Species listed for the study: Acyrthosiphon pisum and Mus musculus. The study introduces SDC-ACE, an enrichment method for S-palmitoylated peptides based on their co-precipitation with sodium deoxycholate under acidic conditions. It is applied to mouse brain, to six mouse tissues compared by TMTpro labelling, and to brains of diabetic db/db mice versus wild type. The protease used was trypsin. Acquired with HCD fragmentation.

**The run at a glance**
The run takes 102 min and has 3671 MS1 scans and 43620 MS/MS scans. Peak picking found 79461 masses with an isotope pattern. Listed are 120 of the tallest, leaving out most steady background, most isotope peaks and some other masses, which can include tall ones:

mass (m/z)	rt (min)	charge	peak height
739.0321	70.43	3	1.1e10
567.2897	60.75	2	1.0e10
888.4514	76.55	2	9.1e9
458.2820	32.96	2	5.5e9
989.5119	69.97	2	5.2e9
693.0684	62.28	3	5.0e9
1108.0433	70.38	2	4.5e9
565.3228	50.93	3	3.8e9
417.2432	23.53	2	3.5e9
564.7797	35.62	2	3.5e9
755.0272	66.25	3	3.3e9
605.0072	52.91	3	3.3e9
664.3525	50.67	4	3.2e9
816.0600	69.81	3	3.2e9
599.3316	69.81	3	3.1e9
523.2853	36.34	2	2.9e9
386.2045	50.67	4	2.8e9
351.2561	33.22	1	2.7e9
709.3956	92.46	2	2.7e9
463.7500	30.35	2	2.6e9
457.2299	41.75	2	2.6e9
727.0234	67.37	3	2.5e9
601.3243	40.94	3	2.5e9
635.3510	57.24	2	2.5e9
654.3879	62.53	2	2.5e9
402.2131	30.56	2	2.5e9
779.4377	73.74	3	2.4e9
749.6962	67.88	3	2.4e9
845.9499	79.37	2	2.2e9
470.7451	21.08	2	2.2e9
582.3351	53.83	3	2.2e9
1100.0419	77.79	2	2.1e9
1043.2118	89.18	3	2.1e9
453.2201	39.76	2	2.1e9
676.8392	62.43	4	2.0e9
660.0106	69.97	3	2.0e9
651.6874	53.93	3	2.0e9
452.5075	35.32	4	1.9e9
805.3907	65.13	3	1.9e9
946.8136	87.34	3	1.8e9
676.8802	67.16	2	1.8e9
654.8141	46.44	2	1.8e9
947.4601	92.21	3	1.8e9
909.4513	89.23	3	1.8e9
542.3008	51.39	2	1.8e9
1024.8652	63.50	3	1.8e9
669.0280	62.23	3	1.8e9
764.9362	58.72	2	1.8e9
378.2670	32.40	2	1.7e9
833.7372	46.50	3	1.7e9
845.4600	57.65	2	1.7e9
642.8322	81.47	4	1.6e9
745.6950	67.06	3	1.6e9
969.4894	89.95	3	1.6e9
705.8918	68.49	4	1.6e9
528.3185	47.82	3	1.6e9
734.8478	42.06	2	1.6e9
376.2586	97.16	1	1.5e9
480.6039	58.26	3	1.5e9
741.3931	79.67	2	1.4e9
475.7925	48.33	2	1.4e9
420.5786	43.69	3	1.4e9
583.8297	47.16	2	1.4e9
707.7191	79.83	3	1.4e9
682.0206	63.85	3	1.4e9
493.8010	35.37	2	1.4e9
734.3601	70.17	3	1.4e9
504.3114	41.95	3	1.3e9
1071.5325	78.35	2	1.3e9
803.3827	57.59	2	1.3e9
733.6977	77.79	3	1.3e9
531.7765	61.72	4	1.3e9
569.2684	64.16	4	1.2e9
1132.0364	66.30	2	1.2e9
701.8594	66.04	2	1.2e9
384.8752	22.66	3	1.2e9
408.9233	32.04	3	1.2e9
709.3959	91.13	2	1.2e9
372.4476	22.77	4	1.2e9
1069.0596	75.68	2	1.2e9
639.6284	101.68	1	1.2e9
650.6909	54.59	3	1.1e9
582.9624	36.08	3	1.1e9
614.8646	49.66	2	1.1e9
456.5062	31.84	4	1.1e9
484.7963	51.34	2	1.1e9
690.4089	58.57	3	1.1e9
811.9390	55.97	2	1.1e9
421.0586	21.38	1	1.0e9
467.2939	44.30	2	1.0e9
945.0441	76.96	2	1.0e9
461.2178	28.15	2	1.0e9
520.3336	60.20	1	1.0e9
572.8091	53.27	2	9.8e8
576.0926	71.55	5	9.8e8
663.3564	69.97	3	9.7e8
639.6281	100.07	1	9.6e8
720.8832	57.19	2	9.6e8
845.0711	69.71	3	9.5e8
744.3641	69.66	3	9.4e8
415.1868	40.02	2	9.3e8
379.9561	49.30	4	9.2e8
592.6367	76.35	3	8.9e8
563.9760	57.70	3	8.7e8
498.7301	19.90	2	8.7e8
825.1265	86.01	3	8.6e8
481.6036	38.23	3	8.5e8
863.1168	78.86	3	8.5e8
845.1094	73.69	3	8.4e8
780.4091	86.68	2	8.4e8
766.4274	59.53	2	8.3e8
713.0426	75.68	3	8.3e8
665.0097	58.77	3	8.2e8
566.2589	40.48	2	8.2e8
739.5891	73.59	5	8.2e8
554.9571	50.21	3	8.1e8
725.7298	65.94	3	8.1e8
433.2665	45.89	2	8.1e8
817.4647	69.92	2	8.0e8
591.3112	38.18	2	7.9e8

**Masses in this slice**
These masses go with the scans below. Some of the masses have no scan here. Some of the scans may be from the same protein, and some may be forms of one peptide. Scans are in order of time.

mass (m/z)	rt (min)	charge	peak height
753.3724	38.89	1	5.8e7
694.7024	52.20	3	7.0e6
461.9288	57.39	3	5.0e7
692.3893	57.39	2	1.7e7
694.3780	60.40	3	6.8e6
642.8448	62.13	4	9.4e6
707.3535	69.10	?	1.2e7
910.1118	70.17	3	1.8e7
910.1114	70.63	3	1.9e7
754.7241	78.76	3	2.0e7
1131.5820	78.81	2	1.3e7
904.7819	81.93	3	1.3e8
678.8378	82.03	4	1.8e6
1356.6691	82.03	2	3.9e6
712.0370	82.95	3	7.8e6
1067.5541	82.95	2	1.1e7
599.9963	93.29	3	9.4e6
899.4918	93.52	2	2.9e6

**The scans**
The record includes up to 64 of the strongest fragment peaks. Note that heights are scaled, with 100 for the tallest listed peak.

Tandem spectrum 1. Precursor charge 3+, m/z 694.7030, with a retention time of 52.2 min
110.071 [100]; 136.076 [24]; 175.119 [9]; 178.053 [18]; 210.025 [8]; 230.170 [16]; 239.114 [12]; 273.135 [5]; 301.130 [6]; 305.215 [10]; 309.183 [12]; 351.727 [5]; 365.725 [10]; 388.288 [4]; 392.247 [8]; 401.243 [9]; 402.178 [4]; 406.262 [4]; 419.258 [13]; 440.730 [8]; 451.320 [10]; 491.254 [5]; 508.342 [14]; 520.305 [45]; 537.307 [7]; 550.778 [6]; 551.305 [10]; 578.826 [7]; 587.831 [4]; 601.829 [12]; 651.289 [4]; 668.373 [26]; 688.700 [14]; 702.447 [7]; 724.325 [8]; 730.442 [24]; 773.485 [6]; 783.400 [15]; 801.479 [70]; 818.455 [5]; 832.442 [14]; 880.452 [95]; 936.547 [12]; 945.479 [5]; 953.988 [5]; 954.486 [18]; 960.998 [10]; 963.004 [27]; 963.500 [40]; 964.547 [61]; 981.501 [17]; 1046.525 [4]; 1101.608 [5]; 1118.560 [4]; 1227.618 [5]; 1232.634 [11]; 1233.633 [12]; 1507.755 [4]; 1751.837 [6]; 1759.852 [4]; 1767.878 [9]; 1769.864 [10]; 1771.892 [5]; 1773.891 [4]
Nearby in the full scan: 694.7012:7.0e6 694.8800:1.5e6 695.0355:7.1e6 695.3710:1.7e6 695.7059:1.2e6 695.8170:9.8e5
Matched peaks: 110.07 [imm. H]; 880.45 [y5]; 801.48 [b5]; 964.55 [b6]; 520.31 [b2]; 668.37 [y3]; 136.08 [imm. Y]; 730.44 [b4]; 981.50 [y6]; 783.40 [y4]; 688.70 [p-H2O^3]; 508.34 [y2]; 601.83 [b8^2]; 936.55 [a6]; 239.11 [HT internal]; 451.32 [y1]; 551.31 [b7^2]; 305.22 [cleaved tag]; 440.73 [y5^2]; 392.25 [b1]; 702.45 [a4]; 550.78 [y7-H2O^2]; 301.13 [YH internal]; 773.49 [a5]; 1101.61 [b7]; 491.25 [y6^2]; 273.14 [YH-CO internal]; 1118.56 [y7]; 402.18 [YHT internal]
Match: [TMTpro]-SQPLAYHTPDC[Carbamidomethyl]GK[TMTpro]
Reliability: 99%
Protein: Betaine--homocysteine S-methyltransferase 1 (Bhmt, O35490)

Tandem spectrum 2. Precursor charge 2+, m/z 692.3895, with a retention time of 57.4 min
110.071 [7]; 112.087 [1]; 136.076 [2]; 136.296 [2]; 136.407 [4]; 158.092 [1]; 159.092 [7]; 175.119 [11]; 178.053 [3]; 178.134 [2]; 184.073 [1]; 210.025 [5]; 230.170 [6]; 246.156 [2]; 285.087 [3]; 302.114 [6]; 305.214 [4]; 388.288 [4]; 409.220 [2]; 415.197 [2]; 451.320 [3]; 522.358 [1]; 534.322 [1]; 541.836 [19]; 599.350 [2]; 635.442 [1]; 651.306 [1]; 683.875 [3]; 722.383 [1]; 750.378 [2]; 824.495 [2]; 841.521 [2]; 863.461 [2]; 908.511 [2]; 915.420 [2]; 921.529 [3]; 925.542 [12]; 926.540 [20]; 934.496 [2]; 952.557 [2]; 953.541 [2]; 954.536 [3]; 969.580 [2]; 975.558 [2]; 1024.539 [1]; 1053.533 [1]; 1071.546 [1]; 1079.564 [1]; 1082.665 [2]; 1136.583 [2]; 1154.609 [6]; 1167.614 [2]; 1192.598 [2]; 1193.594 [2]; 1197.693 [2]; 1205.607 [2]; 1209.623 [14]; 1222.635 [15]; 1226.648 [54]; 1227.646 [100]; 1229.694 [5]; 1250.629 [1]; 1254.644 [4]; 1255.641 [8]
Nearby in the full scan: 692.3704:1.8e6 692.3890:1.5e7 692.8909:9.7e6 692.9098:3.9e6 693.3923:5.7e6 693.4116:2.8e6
Matched peaks: 541.84 [y6^2]; 175.12 [y1]; 159.09 [imm. W]; 302.11 [b2]; 305.21 [cleaved tag]; 683.88 [p-NH3^2]; 1197.69 [y7]; 969.58 [y5]; 409.22 [y3]; 136.08 [imm. Y]; 599.35 [y7^2]; 841.52 [y4]; 975.56 [b5]; 824.50 [y4-NH3]; 415.20 [b3]; 1082.67 [y6]; 952.56 [y5-NH3]; 246.16 [y2]; 158.09 [y1-NH3]; 112.09 [imm. R-NH3]
Match: WDIQK[TMTpro]YAR
Reliability: 99%
Protein: Betaine--homocysteine S-methyltransferase 1 (Bhmt, O35490) (or a close relative)

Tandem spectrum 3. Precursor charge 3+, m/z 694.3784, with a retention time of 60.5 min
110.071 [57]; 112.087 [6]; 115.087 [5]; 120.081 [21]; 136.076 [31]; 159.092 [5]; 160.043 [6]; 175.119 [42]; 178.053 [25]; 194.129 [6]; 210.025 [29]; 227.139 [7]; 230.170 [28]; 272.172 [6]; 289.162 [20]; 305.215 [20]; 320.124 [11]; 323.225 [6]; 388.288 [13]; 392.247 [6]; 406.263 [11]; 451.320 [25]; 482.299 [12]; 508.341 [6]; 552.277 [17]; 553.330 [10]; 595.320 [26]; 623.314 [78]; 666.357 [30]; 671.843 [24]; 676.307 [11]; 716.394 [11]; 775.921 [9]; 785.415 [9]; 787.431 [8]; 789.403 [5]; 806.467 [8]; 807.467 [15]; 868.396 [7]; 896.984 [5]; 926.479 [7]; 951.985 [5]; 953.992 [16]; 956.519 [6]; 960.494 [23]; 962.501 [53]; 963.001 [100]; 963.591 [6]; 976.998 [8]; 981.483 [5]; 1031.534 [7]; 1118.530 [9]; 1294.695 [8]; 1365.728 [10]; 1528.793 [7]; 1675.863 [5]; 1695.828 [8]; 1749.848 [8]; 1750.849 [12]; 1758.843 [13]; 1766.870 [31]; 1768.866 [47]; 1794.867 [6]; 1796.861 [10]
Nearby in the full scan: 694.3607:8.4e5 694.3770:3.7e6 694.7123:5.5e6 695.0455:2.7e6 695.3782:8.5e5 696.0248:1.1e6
Matched peaks: 175.12 [y1]; 136.08 [imm. Y]; 120.08 [imm. F]; 305.22 [cleaved tag]; 289.16 [y2]; 482.30 [y5^2]; 716.39 [b3]; 406.26 [b1]; 1365.73 [y9]; 553.33 [b2]; 1118.53 [b7]; 775.92 [b8^2]; 1294.70 [y8]; 787.43 [b4]; 1528.79 [y10]; 963.59 [y5]; 112.09 [imm. R-NH3]; 1675.86 [y11]; 896.98 [b10^2]
Match: [TMTpro]-TFYASEDK[TMTpro]LENR
Reliability: 99%
Protein: Betaine--homocysteine S-methyltransferase 1 (Bhmt, O35490)

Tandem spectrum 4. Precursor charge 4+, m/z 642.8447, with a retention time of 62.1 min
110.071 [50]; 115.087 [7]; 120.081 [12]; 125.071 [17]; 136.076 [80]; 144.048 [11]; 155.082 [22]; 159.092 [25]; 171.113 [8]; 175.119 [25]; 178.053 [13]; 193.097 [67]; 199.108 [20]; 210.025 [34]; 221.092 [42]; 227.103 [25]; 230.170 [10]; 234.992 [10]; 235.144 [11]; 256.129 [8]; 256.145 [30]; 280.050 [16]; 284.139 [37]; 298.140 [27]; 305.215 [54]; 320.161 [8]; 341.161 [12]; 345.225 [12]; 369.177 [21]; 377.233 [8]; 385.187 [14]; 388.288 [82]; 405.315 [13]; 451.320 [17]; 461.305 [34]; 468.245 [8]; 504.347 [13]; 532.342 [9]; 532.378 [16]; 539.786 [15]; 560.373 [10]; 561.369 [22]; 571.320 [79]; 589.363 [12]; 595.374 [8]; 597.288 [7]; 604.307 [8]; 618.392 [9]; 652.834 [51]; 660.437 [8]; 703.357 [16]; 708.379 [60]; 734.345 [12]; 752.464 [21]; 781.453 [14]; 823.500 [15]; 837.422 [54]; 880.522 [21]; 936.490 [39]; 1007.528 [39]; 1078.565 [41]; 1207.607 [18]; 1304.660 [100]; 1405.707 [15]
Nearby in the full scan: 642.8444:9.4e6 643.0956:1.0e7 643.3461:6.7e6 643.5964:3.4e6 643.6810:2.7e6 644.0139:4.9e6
Matched peaks: 1304.66 [y12]; 136.08 [imm. Y]; 571.32 [y5]; 193.10 [a2]; 708.38 [y6]; 837.42 [y7]; 305.22 [cleaved tag]; 652.83 [y12^2]; 110.07 [imm. H]; 221.09 [b2]; 1078.57 [y10]; 936.49 [y8]; 1007.53 [y9]; 284.14 [PW internal]; 256.15 [PW-CO internal]; 298.14 [PEA internal]; 159.09 [imm. W]; 227.10 [PE internal]; 175.12 [y1]; 561.37 [K[TMTpro]AG internal]; 155.08 [GP internal]; 880.52 [b6]; 752.46 [b4]; 369.18 [PEAA internal]; 199.11 [TP internal]; 1207.61 [y11]; 703.36 [y13^2]; 532.38 [VK[TMTpro] internal]; 823.50 [b5]; 539.79 [y10^2]; 1405.71 [y13]; 385.19 [PWT internal]; 504.35 [K[TMTpro]A internal]; 341.16 [GPW internal]; 345.23 [y3]; 171.11 [AV internal]; 320.16 [b3]; 468.25 [PEAAV internal]; 604.31 [y11^2]; 660.44 [VK[TMTpro]AG internal]; 597.29 [PEAAVE internal]
Match: GYVK[TMTpro]AGPWTPEAAVEHPEAVR
Reliability: 99%
Protein: Betaine--homocysteine S-methyltransferase 1 (Bhmt, O35490)

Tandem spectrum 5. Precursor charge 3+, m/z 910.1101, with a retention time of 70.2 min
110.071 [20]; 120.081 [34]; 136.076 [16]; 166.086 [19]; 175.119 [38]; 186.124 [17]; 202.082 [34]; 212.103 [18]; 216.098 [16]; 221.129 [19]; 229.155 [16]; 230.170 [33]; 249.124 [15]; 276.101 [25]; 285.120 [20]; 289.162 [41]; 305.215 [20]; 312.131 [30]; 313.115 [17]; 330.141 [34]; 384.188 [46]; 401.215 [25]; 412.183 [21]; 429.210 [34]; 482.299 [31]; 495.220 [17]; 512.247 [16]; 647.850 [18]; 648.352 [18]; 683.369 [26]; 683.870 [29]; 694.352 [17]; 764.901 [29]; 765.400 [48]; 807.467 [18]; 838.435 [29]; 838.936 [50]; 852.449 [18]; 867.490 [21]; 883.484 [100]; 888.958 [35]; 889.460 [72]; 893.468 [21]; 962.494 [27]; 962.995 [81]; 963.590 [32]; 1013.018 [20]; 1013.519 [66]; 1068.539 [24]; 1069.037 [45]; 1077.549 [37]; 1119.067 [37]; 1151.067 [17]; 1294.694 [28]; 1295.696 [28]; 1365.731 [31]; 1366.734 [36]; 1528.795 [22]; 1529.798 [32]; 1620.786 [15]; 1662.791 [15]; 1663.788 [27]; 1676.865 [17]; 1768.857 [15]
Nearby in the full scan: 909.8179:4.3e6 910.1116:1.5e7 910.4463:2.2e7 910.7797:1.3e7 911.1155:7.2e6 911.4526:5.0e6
Relative to scan 3, this peptide measures about 647.20 Da heavier. Recurring here: that scan's y1, y2, y5, y5^2, y8, y9 and y10.
Matched peaks: 889.46 [y12^2 M+1]; 838.94 [y11^2 M+1]; 765.40 [y10^2 M+1]; 1069.04 [y15-NH3^2 M+1]; 289.16 [y2]; 175.12 [y1]; 1366.73 [y9 M+1]; 888.96 [y12^2]; 330.14 [b4]; 429.21 [b5]; 120.08 [imm. F]; 1529.80 [y10 M+1]; 963.59 [y5]; 1365.73 [y9]; 482.30 [y5^2]; 312.13 [b4-H2O]; 683.87 [y9^2 M+1]; 764.90 [y10^2]; 838.44 [y11^2]; 1295.70 [y8 M+1]; 1294.69 [y8]; 962.49 [y13^2]; 683.37 [y9^2]; 401.22 [a5]; 1068.54 [y15-NH3^2]; 1528.80 [y10]; 412.18 [b5-NH3]; 1013.02 [y14^2]; 305.22 [cleaved tag]; 648.35 [y8^2 M+1]; 647.85 [y8^2]; 313.12 [b4-NH3]; 136.08 [imm. Y]; 216.10 [b3]; 512.25 [b6-CH4SO]
Match: AGSNVM[Oxidation]QTFTFYASEDK[TMTpro]LENR
Reliability: 99%
Protein: Betaine--homocysteine S-methyltransferase 1 (Bhmt, O35490)

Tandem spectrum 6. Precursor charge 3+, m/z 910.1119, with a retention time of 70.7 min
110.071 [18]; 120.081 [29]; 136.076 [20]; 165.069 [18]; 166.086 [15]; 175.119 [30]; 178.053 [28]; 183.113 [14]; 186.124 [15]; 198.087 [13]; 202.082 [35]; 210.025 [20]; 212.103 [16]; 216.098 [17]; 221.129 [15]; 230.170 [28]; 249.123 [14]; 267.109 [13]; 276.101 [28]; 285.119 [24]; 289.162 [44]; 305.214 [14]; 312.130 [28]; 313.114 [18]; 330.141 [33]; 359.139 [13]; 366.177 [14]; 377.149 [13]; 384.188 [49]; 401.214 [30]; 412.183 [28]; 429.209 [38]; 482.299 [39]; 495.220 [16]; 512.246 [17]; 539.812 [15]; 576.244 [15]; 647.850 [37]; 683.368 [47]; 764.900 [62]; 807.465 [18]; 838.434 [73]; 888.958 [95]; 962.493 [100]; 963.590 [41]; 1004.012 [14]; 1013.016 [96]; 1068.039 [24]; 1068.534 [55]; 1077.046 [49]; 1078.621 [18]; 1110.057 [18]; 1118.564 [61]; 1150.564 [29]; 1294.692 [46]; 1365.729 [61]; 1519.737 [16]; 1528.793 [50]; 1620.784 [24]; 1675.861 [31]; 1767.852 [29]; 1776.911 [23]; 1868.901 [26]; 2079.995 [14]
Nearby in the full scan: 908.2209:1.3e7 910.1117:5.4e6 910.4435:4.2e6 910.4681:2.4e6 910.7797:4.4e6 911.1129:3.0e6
The same precursor as scan 5. Shared peaks include that scan's y9, y9^2, y10, y10^2, y11^2, y12^2, y13^2 and y14^2.
Matched peaks: 962.49 [y13^2]; 1013.02 [y14^2]; 888.96 [y12^2]; 838.43 [y11^2]; 764.90 [y10^2]; 1365.73 [y9]; 1118.56 [y16-CH4SO^2]; 1068.53 [y15-NH3^2]; 1528.79 [y10]; 1077.05 [y15^2]; 683.37 [y9^2]; 1294.69 [y8]; 289.16 [y2]; 963.59 [y5]; 482.30 [y5^2]; 429.21 [b5]; 647.85 [y8^2]; 202.08 [SN internal]; 330.14 [b4]; 1675.86 [y11]; 175.12 [y1]; 401.21 [a5]; 120.08 [imm. F]; 1150.56 [y16^2]; 276.10 [M[Oxidation]Q internal]; 412.18 [b5-NH3]; 312.13 [b4-H2O]; 1068.04 [y15-H2O^2]; 1776.91 [y12]; 136.08 [imm. Y]; 1078.62 [y6]; 313.11 [b4-NH3]; 216.10 [b3]; 512.25 [b6-CH4SO]; 539.81 [y6^2]; 221.13 [TF-CO internal]; 576.24 [b6]; 1004.01 [y14-H2O^2]; 249.12 [TF internal]; 305.21 [cleaved tag]; 377.15 [M[Oxidation]QT internal]; 359.14 [M[Oxidation]QT-H2O internal]; 198.09 [b3-H2O]
Match: AGSNVM[Oxidation]QTFTFYASEDK[TMTpro]LENR
Reliability: 99%
Protein: Betaine--homocysteine S-methyltransferase 1 (Bhmt, O35490)

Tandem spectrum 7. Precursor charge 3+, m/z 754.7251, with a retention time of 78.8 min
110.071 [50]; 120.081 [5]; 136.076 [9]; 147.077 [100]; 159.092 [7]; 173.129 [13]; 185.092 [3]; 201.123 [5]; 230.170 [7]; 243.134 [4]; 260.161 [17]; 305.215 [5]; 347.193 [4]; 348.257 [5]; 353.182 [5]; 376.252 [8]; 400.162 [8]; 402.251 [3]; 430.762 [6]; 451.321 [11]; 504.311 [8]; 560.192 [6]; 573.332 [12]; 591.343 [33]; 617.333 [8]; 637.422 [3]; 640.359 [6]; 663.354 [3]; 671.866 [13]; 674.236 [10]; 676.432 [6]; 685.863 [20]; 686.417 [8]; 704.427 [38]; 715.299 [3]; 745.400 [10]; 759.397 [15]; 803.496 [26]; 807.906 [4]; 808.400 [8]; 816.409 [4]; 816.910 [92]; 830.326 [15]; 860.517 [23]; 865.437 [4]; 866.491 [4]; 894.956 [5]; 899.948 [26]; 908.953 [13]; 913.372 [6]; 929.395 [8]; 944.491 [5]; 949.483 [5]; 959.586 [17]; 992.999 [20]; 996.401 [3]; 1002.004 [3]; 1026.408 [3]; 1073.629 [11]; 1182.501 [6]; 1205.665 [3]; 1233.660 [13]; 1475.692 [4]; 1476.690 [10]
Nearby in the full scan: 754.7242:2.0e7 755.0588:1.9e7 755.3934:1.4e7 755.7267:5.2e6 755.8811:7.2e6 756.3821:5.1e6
Matched peaks: 147.08 [y1]; 816.91 [b13^2]; 110.07 [imm. H]; 704.43 [b5]; 591.34 [b4]; 899.95 [b15-H2O^2]; 803.50 [b6]; 860.52 [b7]; 685.86 [b11^2]; 993.00 [b17-H2O^2]; 959.59 [b8]; 260.16 [y2]; 759.40 [b12^2]; 173.13 [SI-CO internal]; 908.95 [b15^2]; 1233.66 [b10]; 573.33 [b4-H2O]; 1073.63 [b9]; 504.31 [b3]; 686.42 [b5-H2O]; 376.25 [b1]; 400.16 [HFD internal]; 808.40 [b13-NH3^2]; 676.43 [a5]; 560.19 [C[Carbamidomethyl]HFD internal]; 348.26 [a1]; 120.08 [imm. F]; 949.48 [b16-H2O^2]; 305.22 [cleaved tag]; 201.12 [SI internal]; 807.91 [b13-H2O^2]; 347.19 [y3]; 865.44 [b14^2]; 243.13 [y2-NH3]; 1205.67 [a10]; 185.09 [PS internal]; 1002.00 [b17^2]
Match: [TMTpro]-AGASIVGVNC[Carbamidomethyl]HFDPSVSLQ
Reliability: 99%
Protein: Betaine--homocysteine S-methyltransferase 1 (Bhmt, O35490)

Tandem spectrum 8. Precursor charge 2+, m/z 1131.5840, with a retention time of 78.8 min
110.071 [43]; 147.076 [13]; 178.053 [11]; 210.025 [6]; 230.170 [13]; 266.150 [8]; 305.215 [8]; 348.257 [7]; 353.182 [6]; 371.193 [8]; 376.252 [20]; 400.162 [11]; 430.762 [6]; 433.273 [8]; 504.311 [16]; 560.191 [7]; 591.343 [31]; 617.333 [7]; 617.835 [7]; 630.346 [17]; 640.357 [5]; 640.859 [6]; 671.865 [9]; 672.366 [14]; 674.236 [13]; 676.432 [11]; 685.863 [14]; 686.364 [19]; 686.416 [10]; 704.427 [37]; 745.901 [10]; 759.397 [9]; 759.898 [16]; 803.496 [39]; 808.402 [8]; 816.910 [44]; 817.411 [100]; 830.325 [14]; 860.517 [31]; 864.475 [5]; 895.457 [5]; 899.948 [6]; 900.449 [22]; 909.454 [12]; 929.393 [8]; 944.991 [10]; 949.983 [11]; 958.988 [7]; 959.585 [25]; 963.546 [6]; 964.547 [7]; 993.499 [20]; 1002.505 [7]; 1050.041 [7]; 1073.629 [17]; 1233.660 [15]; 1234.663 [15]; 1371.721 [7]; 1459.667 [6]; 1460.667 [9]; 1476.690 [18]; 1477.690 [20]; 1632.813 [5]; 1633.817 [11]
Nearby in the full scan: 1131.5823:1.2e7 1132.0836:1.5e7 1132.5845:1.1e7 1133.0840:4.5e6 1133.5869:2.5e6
The same neutral mass as scan 7, in a different charge state and at about the same time. Recurring here: scan 7's b7, b8, b9, b10, b11^2, b12^2, b13^2 and y1.
Matched peaks: 816.91 [b13^2]; 110.07 [imm. H]; 803.50 [b6]; 704.43 [b5]; 860.52 [b7]; 591.34 [b4]; 959.59 [b8]; 376.25 [b1]; 993.50 [b17-NH3^2]; 686.36 [b11^2 M+1]; 1073.63 [b9]; 630.35 [y6]; 759.90 [b12^2 M+1]; 504.31 [b3]; 1234.66 [b10 M+1]; 1233.66 [b10]; 685.86 [b11^2]; 147.08 [y1]; 400.16 [HFD internal]; 676.43 [a5]; 686.42 [b5-H2O]; 1460.67 [y13 M+1]; 759.40 [b12^2]; 433.27 [b2]; 305.22 [cleaved tag]; 371.19 [PSVS internal]; 808.40 [b13-NH3^2]; 348.26 [a1]; 1050.04 [b18-NH3^2]; 560.19 [C[Carbamidomethyl]HFD internal]; 899.95 [b15-H2O^2]; 1459.67 [y13]; 1632.81 [b13]
Match: [TMTpro]-AGASIVGVNC[Carbamidomethyl]HFDPSVSLQ
Reliability: 99%
Protein: Betaine--homocysteine S-methyltransferase 1 (Bhmt, O35490)

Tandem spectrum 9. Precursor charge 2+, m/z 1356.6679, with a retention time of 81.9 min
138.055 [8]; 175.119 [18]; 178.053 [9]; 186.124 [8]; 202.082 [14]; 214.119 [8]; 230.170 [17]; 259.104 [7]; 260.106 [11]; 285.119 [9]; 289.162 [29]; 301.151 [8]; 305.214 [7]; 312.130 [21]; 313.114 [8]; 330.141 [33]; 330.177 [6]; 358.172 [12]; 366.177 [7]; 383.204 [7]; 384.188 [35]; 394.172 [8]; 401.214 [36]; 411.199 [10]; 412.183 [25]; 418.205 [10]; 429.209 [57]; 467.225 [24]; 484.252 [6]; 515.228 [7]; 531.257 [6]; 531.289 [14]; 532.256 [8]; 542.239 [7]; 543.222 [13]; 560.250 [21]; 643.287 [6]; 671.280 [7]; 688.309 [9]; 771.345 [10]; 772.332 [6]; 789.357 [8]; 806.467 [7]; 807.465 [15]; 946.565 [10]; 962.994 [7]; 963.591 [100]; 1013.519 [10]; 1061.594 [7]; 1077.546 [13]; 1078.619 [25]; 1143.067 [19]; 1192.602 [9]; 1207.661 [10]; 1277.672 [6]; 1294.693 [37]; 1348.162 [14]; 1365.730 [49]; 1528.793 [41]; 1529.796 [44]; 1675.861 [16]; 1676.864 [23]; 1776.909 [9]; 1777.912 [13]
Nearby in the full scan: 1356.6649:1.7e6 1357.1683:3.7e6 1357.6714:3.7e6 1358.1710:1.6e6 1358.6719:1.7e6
Relative to scan 5, this peptide measures about 15.99 Da lighter. Recurring here: scan 5's b4, b5, y1, y2, y5, y8, y9 and y10.
Matched peaks: 963.59 [y5]; 429.21 [b5]; 1365.73 [y9]; 1529.80 [y10 M+1]; 1528.79 [y10]; 1294.69 [y8]; 401.21 [a5]; 330.14 [b4]; 289.16 [y2]; 412.18 [b5-NH3]; 1078.62 [y6]; 1676.86 [y11 M+1]; 560.25 [b6]; 312.13 [b4-H2O]; 175.12 [y1]; 1675.86 [y11]; 202.08 [SN internal]; 531.29 [y4]; 1348.16 [p-NH3^2]; 1777.91 [y12 M+1]; 543.22 [b6-NH3]; 358.17 [GSNV internal]; 260.11 [MQ internal]; 1207.66 [y7]; 418.21 [y3]; 946.57 [y5-NH3]; 771.35 [b8-H2O]; 411.20 [b5-H2O]; 688.31 [b7]; 1776.91 [y12]; 789.36 [b8]; 301.15 [SNV internal]; 532.26 [a6]; 214.12 [NV internal]; 313.11 [b4-NH3]; 186.12 [NV-CO internal]; 259.10 [GSN internal]; 671.28 [b7-NH3]; 542.24 [b6-H2O]; 1061.59 [y6-NH3]; 305.21 [cleaved tag]; 1277.67 [y8-NH3]; 772.33 [b8-NH3]
Match: AGSNVMQTFTFYASEDK[TMTpro]LENR
Reliability: 99%
Protein: Betaine--homocysteine S-methyltransferase 1 (Bhmt, O35490)

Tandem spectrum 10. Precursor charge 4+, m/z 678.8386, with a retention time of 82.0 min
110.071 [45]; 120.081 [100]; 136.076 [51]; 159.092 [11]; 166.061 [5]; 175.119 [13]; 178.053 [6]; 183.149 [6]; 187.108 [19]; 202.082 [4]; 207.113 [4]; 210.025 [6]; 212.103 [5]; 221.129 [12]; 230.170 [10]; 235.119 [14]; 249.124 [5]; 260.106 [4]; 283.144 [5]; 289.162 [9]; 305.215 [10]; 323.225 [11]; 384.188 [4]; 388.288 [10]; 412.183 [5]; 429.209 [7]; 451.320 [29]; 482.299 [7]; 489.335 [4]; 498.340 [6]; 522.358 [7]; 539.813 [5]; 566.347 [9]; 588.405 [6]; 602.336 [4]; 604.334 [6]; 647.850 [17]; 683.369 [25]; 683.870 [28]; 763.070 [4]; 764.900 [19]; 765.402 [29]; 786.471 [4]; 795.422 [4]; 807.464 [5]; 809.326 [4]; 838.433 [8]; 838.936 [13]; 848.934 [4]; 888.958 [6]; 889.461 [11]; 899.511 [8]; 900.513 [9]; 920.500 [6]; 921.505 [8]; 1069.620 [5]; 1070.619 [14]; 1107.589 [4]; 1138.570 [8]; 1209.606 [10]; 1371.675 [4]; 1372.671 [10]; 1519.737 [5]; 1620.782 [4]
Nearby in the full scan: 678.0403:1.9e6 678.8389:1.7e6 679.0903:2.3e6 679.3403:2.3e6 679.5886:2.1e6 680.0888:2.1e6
The same neutral mass as scan 9, at another charge and at about the same time. Recurring here: that scan's b5, y1 and y2.
Matched peaks: 120.08 [imm. F]; 136.08 [imm. Y]; 765.40 [y10^2 M+1]; 683.87 [y9^2 M+1]; 683.37 [y9^2]; 764.90 [y10^2]; 647.85 [y8^2]; 838.94 [y11^2 M+1]; 175.12 [y1]; 889.46 [y12^2 M+1]; 305.22 [cleaved tag]; 289.16 [y2]; 838.43 [y11^2]; 482.30 [y5^2]; 429.21 [b5]; 888.96 [y12^2]; 604.33 [y7^2]; 539.81 [y6^2]; 412.18 [b5-NH3]
Match: AGSNVMQTFTFYASEDK[TMTpro]LENR
Reliability: 99%
Protein: Betaine--homocysteine S-methyltransferase 1 (Bhmt, O35490)

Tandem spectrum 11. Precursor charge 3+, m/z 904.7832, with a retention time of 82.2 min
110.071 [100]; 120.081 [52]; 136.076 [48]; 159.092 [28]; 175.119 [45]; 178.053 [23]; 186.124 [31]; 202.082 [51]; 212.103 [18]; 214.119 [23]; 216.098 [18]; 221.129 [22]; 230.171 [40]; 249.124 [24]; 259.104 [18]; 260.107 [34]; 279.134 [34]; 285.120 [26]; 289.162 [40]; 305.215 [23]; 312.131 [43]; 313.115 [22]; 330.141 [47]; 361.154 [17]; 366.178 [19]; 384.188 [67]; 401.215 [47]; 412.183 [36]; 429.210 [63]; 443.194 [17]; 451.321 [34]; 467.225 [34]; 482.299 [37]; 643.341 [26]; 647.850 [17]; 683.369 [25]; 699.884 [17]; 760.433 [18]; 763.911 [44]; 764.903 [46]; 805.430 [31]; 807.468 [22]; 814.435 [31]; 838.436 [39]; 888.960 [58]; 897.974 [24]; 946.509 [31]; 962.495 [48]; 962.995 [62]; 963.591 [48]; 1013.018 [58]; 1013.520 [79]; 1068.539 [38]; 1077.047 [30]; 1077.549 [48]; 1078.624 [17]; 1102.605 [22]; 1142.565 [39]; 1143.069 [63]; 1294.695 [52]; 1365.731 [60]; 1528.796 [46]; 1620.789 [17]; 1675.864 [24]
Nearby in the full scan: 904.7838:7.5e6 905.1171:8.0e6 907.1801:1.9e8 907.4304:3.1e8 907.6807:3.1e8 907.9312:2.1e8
The same neutral mass as scan 10, in a different charge state and at about the same time. Shared peaks include that scan's y1, y2, y5^2, y8^2, y9^2, y10^2, y11^2 and y12^2.
Matched peaks: 1013.52 [y14^2 M+1]; 1143.07 [y16^2 M+1]; 429.21 [b5]; 963.00 [y13^2 M+1]; 1365.73 [y9]; 888.96 [y12^2]; 1013.02 [y14^2]; 1294.70 [y8]; 120.08 [imm. F]; 202.08 [SN internal]; 136.08 [imm. Y]; 963.59 [y5]; 1077.55 [y15^2 M+1]; 962.50 [y13^2]; 330.14 [b4]; 401.22 [a5]; 764.90 [y10^2]; 1528.80 [y10]; 175.12 [y1]; 312.13 [b4-H2O]; 289.16 [y2]; 1142.57 [y16^2]; 838.44 [y11^2]; 1068.54 [y15-NH3^2]; 482.30 [y5^2]; 412.18 [b5-NH3]; 260.11 [MQ internal]; 186.12 [NV-CO internal]; 1077.05 [y15^2]; 683.37 [y9^2]; 249.12 [TF internal]; 1675.86 [y11]; 305.22 [cleaved tag]; 214.12 [NV internal]; 221.13 [TF-CO internal]; 313.12 [b4-NH3]; 216.10 [b3]; 259.10 [GSN internal]; 361.15 [MQT internal]; 647.85 [y8^2]; 1078.62 [y6]
Match: AGSNVMQTFTFYASEDK[TMTpro]LENR
Reliability: 99%
Protein: Betaine--homocysteine S-methyltransferase 1 (Bhmt, O35490)

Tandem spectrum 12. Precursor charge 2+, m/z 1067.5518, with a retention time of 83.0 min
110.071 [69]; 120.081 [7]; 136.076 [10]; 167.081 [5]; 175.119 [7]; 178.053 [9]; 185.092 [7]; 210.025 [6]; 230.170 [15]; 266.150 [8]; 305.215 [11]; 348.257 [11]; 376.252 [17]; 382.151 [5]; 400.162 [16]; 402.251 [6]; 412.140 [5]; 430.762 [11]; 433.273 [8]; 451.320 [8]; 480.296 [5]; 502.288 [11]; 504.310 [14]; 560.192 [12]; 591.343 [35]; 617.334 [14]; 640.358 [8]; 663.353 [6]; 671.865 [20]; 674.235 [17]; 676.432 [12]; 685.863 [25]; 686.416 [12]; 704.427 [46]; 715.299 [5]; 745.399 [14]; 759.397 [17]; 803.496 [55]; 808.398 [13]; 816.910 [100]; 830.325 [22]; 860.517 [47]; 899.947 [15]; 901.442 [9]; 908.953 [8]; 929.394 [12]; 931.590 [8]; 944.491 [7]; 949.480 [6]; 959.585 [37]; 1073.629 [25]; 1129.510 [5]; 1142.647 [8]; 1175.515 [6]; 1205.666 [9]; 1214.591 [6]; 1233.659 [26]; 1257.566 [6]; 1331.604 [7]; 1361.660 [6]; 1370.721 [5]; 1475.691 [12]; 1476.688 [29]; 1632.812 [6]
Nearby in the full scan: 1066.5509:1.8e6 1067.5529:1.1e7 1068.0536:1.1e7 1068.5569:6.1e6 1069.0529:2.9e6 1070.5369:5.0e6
Against scan 8, the neutral mass is about 128.06 Da lighter. Shared peaks include that scan's b7, b8, b9, b10, b11^2, b12^2, b13 and b13^2. Moved by the same mass: scan 8's y6 to 502.29 (y5 here), y13 to 1331.60 (y12 here).
Matched peaks: 816.91 [b13^2]; 110.07 [imm. H]; 803.50 [b6]; 860.52 [b7]; 704.43 [b5]; 959.59 [b8]; 591.34 [b4]; 1233.66 [b10]; 1073.63 [b9]; 685.86 [b11^2]; 376.25 [b1]; 759.40 [b12^2]; 400.16 [HFD internal]; 899.95 [b15-H2O^2]; 504.31 [b3]; 808.40 [b13-NH3^2]; 676.43 [a5]; 686.42 [b5-H2O]; 560.19 [C[Carbamidomethyl]HFD internal]; 502.29 [y5]; 348.26 [a1]; 305.22 [cleaved tag]; 901.44 [y8]; 1205.67 [a10]; 433.27 [b2]; 908.95 [b15^2]; 931.59 [a8]; 1331.60 [y12]; 185.09 [PS internal]; 120.08 [imm. F]; 1632.81 [b13]; 1257.57 [y11-NH3]; 1175.52 [y10]; 949.48 [b16-H2O^2]; 1370.72 [b11]; 167.08 [PS-H2O internal]; 412.14 [NC[Carbamidomethyl]H internal]
Match: [TMTpro]-AGASIVGVNC[Carbamidomethyl]HFDPSVSL
Reliability: 99%
Protein: Betaine--homocysteine S-methyltransferase 1 (Bhmt, O35490)

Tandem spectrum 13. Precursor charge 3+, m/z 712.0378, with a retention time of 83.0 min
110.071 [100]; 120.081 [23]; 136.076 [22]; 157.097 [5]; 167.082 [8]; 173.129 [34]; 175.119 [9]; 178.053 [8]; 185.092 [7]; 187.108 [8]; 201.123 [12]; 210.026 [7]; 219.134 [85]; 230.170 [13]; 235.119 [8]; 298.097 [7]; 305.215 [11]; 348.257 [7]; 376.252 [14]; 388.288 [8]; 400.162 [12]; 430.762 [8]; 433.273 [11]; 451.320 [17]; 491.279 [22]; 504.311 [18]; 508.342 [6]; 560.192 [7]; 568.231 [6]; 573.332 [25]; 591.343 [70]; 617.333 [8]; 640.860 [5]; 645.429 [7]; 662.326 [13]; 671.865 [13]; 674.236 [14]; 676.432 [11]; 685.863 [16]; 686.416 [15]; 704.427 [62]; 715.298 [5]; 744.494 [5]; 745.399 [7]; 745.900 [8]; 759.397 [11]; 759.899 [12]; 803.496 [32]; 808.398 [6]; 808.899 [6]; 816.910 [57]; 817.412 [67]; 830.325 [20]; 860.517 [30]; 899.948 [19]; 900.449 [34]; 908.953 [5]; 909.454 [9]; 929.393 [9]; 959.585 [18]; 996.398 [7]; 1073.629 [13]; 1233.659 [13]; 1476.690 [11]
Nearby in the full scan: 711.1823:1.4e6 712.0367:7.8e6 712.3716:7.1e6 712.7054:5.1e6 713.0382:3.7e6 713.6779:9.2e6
The same neutral mass as scan 12, at another charge and at about the same time. Shared peaks include that scan's b7, b8, b9, b10, b11^2, b12^2, b13^2 and b15^2.
Matched peaks: 110.07 [imm. H]; 219.13 [y2]; 591.34 [b4]; 817.41 [b13^2 M+1]; 704.43 [b5]; 816.91 [b13^2]; 900.45 [b15-H2O^2 M+1]; 803.50 [b6]; 860.52 [b7]; 573.33 [b4-H2O]; 120.08 [imm. F]; 899.95 [b15-H2O^2]; 959.59 [b8]; 504.31 [b3]; 685.86 [b11^2]; 686.42 [b5-H2O]; 376.25 [b1]; 1073.63 [b9]; 1233.66 [b10]; 400.16 [HFD internal]; 201.12 [y2-H2O]; 759.90 [b12^2 M+1]; 433.27 [b2]; 305.22 [cleaved tag]; 676.43 [a5]; 759.40 [b12^2]; 909.45 [b15^2 M+1]; 167.08 [PS-H2O internal]; 187.11 [SV internal]; 348.26 [a1]; 560.19 [C[Carbamidomethyl]HFD internal]; 185.09 [PS internal]; 298.10 [C[Carbamidomethyl]H internal]; 808.90 [b13-NH3^2 M+1]; 808.40 [b13-NH3^2]; 157.10 [VG internal]; 908.95 [b15^2]
Match: [TMTpro]-AGASIVGVNC[Carbamidomethyl]HFDPSVSL
Reliability: 99%
Protein: Betaine--homocysteine S-methyltransferase 1 (Bhmt, O35490)

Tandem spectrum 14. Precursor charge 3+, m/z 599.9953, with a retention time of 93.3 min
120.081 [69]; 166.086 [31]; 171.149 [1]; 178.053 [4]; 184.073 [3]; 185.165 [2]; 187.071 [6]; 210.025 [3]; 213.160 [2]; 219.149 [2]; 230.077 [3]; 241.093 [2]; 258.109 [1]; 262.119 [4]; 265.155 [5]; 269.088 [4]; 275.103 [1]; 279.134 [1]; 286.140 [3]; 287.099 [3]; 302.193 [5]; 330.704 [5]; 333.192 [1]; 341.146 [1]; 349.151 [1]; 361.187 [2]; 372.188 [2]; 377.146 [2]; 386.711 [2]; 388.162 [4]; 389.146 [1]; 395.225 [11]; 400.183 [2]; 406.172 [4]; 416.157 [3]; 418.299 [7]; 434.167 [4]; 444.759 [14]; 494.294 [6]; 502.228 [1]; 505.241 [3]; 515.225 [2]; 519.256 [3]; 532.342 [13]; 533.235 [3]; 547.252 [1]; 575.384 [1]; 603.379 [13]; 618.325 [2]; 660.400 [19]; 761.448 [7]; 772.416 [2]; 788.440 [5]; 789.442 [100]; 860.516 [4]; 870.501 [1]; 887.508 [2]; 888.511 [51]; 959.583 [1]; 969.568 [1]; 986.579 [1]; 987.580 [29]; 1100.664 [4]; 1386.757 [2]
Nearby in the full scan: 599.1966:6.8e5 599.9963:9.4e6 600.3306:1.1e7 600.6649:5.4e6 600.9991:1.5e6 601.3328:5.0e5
Matched peaks: 789.44 [b5]; 120.08 [imm. F]; 888.51 [b6]; 166.09 [y1]; 987.58 [b7]; 660.40 [b4]; 532.34 [b2]; 603.38 [b3]; 761.45 [a5]; 418.30 [b1]; 187.07 [GE internal]; 265.16 [y2]; 262.12 [GGF internal]; 860.52 [a6]; 1100.66 [b8]; 287.10 [GDGG internal]; 230.08 [GDG internal]; 286.14 [GEV internal]; 185.17 [VI-CO internal]; 361.19 [GGFV internal]; 1386.76 [b12]; 377.15 [DGGF internal]; 772.42 [b5-NH3]; 213.16 [VI internal]; 969.57 [b7-H2O]; 870.50 [b6-H2O]; 575.38 [a3]; 959.58 [a7]; 258.11 [AGE internal]
Match: [TMTpro]-LNAGEVVIGDGGFVF
Reliability: 99%
Protein: Betaine--homocysteine S-methyltransferase 1 (Bhmt, O35490)

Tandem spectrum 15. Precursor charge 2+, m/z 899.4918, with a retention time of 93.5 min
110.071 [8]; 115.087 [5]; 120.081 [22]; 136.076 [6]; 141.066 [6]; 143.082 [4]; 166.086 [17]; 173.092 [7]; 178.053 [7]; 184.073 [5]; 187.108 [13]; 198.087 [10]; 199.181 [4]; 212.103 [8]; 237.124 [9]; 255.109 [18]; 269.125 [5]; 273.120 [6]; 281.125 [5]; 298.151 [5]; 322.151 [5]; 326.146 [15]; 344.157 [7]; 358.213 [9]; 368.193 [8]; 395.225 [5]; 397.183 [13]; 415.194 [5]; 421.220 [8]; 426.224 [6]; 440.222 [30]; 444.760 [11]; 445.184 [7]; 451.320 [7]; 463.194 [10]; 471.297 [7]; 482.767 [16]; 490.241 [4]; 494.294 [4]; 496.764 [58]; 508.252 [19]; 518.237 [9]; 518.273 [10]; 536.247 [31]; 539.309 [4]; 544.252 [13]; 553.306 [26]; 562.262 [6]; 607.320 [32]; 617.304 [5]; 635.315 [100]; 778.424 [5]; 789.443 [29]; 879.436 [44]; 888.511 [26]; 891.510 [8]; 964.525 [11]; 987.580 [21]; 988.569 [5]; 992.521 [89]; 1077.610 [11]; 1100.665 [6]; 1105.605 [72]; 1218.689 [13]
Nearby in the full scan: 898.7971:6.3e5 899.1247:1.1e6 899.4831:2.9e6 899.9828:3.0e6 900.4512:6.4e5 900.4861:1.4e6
The same neutral mass as scan 14, at another charge and at about the same time. Recurring here: that scan's b5, b6, b7, b8 and y1.
Matched peaks: 789.44 [b5]; 888.51 [b6]; 120.08 [imm. F]; 987.58 [b7]; 166.09 [y1]; 1100.67 [b8]
Match: [TMTpro]-LNAGEVVIGDGGFVF
Reliability: 85%
Protein: Betaine--homocysteine S-methyltransferase 1 (Bhmt, O35490)

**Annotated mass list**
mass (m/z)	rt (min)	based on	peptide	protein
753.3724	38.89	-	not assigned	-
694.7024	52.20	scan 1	[TMTpro]-SQPLAYHTPDC[Carbamidomethyl]GK[TMTpro]	Bhmt
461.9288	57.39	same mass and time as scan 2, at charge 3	WDIQK[TMTpro]YAR	Bhmt (or a close relative)
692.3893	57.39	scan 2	WDIQK[TMTpro]YAR	Bhmt (or a close relative)
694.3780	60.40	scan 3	[TMTpro]-TFYASEDK[TMTpro]LENR	Bhmt
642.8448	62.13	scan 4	GYVK[TMTpro]AGPWTPEAAVEHPEAVR	Bhmt
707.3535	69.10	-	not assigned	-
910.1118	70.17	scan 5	AGSNVM[Oxidation]QTFTFYASEDK[TMTpro]LENR	Bhmt
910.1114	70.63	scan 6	AGSNVM[Oxidation]QTFTFYASEDK[TMTpro]LENR	Bhmt
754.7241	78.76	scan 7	[TMTpro]-AGASIVGVNC[Carbamidomethyl]HFDPSVSLQ	Bhmt
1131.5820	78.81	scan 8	[TMTpro]-AGASIVGVNC[Carbamidomethyl]HFDPSVSLQ	Bhmt
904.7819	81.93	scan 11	AGSNVMQTFTFYASEDK[TMTpro]LENR	Bhmt
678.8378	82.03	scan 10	AGSNVMQTFTFYASEDK[TMTpro]LENR	Bhmt
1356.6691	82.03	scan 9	AGSNVMQTFTFYASEDK[TMTpro]LENR	Bhmt
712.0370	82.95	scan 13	[TMTpro]-AGASIVGVNC[Carbamidomethyl]HFDPSVSL	Bhmt
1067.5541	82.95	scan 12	[TMTpro]-AGASIVGVNC[Carbamidomethyl]HFDPSVSL	Bhmt
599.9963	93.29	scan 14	[TMTpro]-LNAGEVVIGDGGFVF	Bhmt
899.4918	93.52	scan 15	[TMTpro]-LNAGEVVIGDGGFVF	Bhmt

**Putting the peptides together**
- Scans 1, 2, 3, 4, 5, 6, 7, 8, 9, 10, 11, 12, 13, 14 and 15: 8 peptides of Betaine--homocysteine S-methyltransferase 1 (Bhmt, O35490). These scans cover residues 17-31, 37-57, 66-86, 208-226, 246-258 and 279-286 of its 407 residues. 1 of the peptides could also come from a close relative.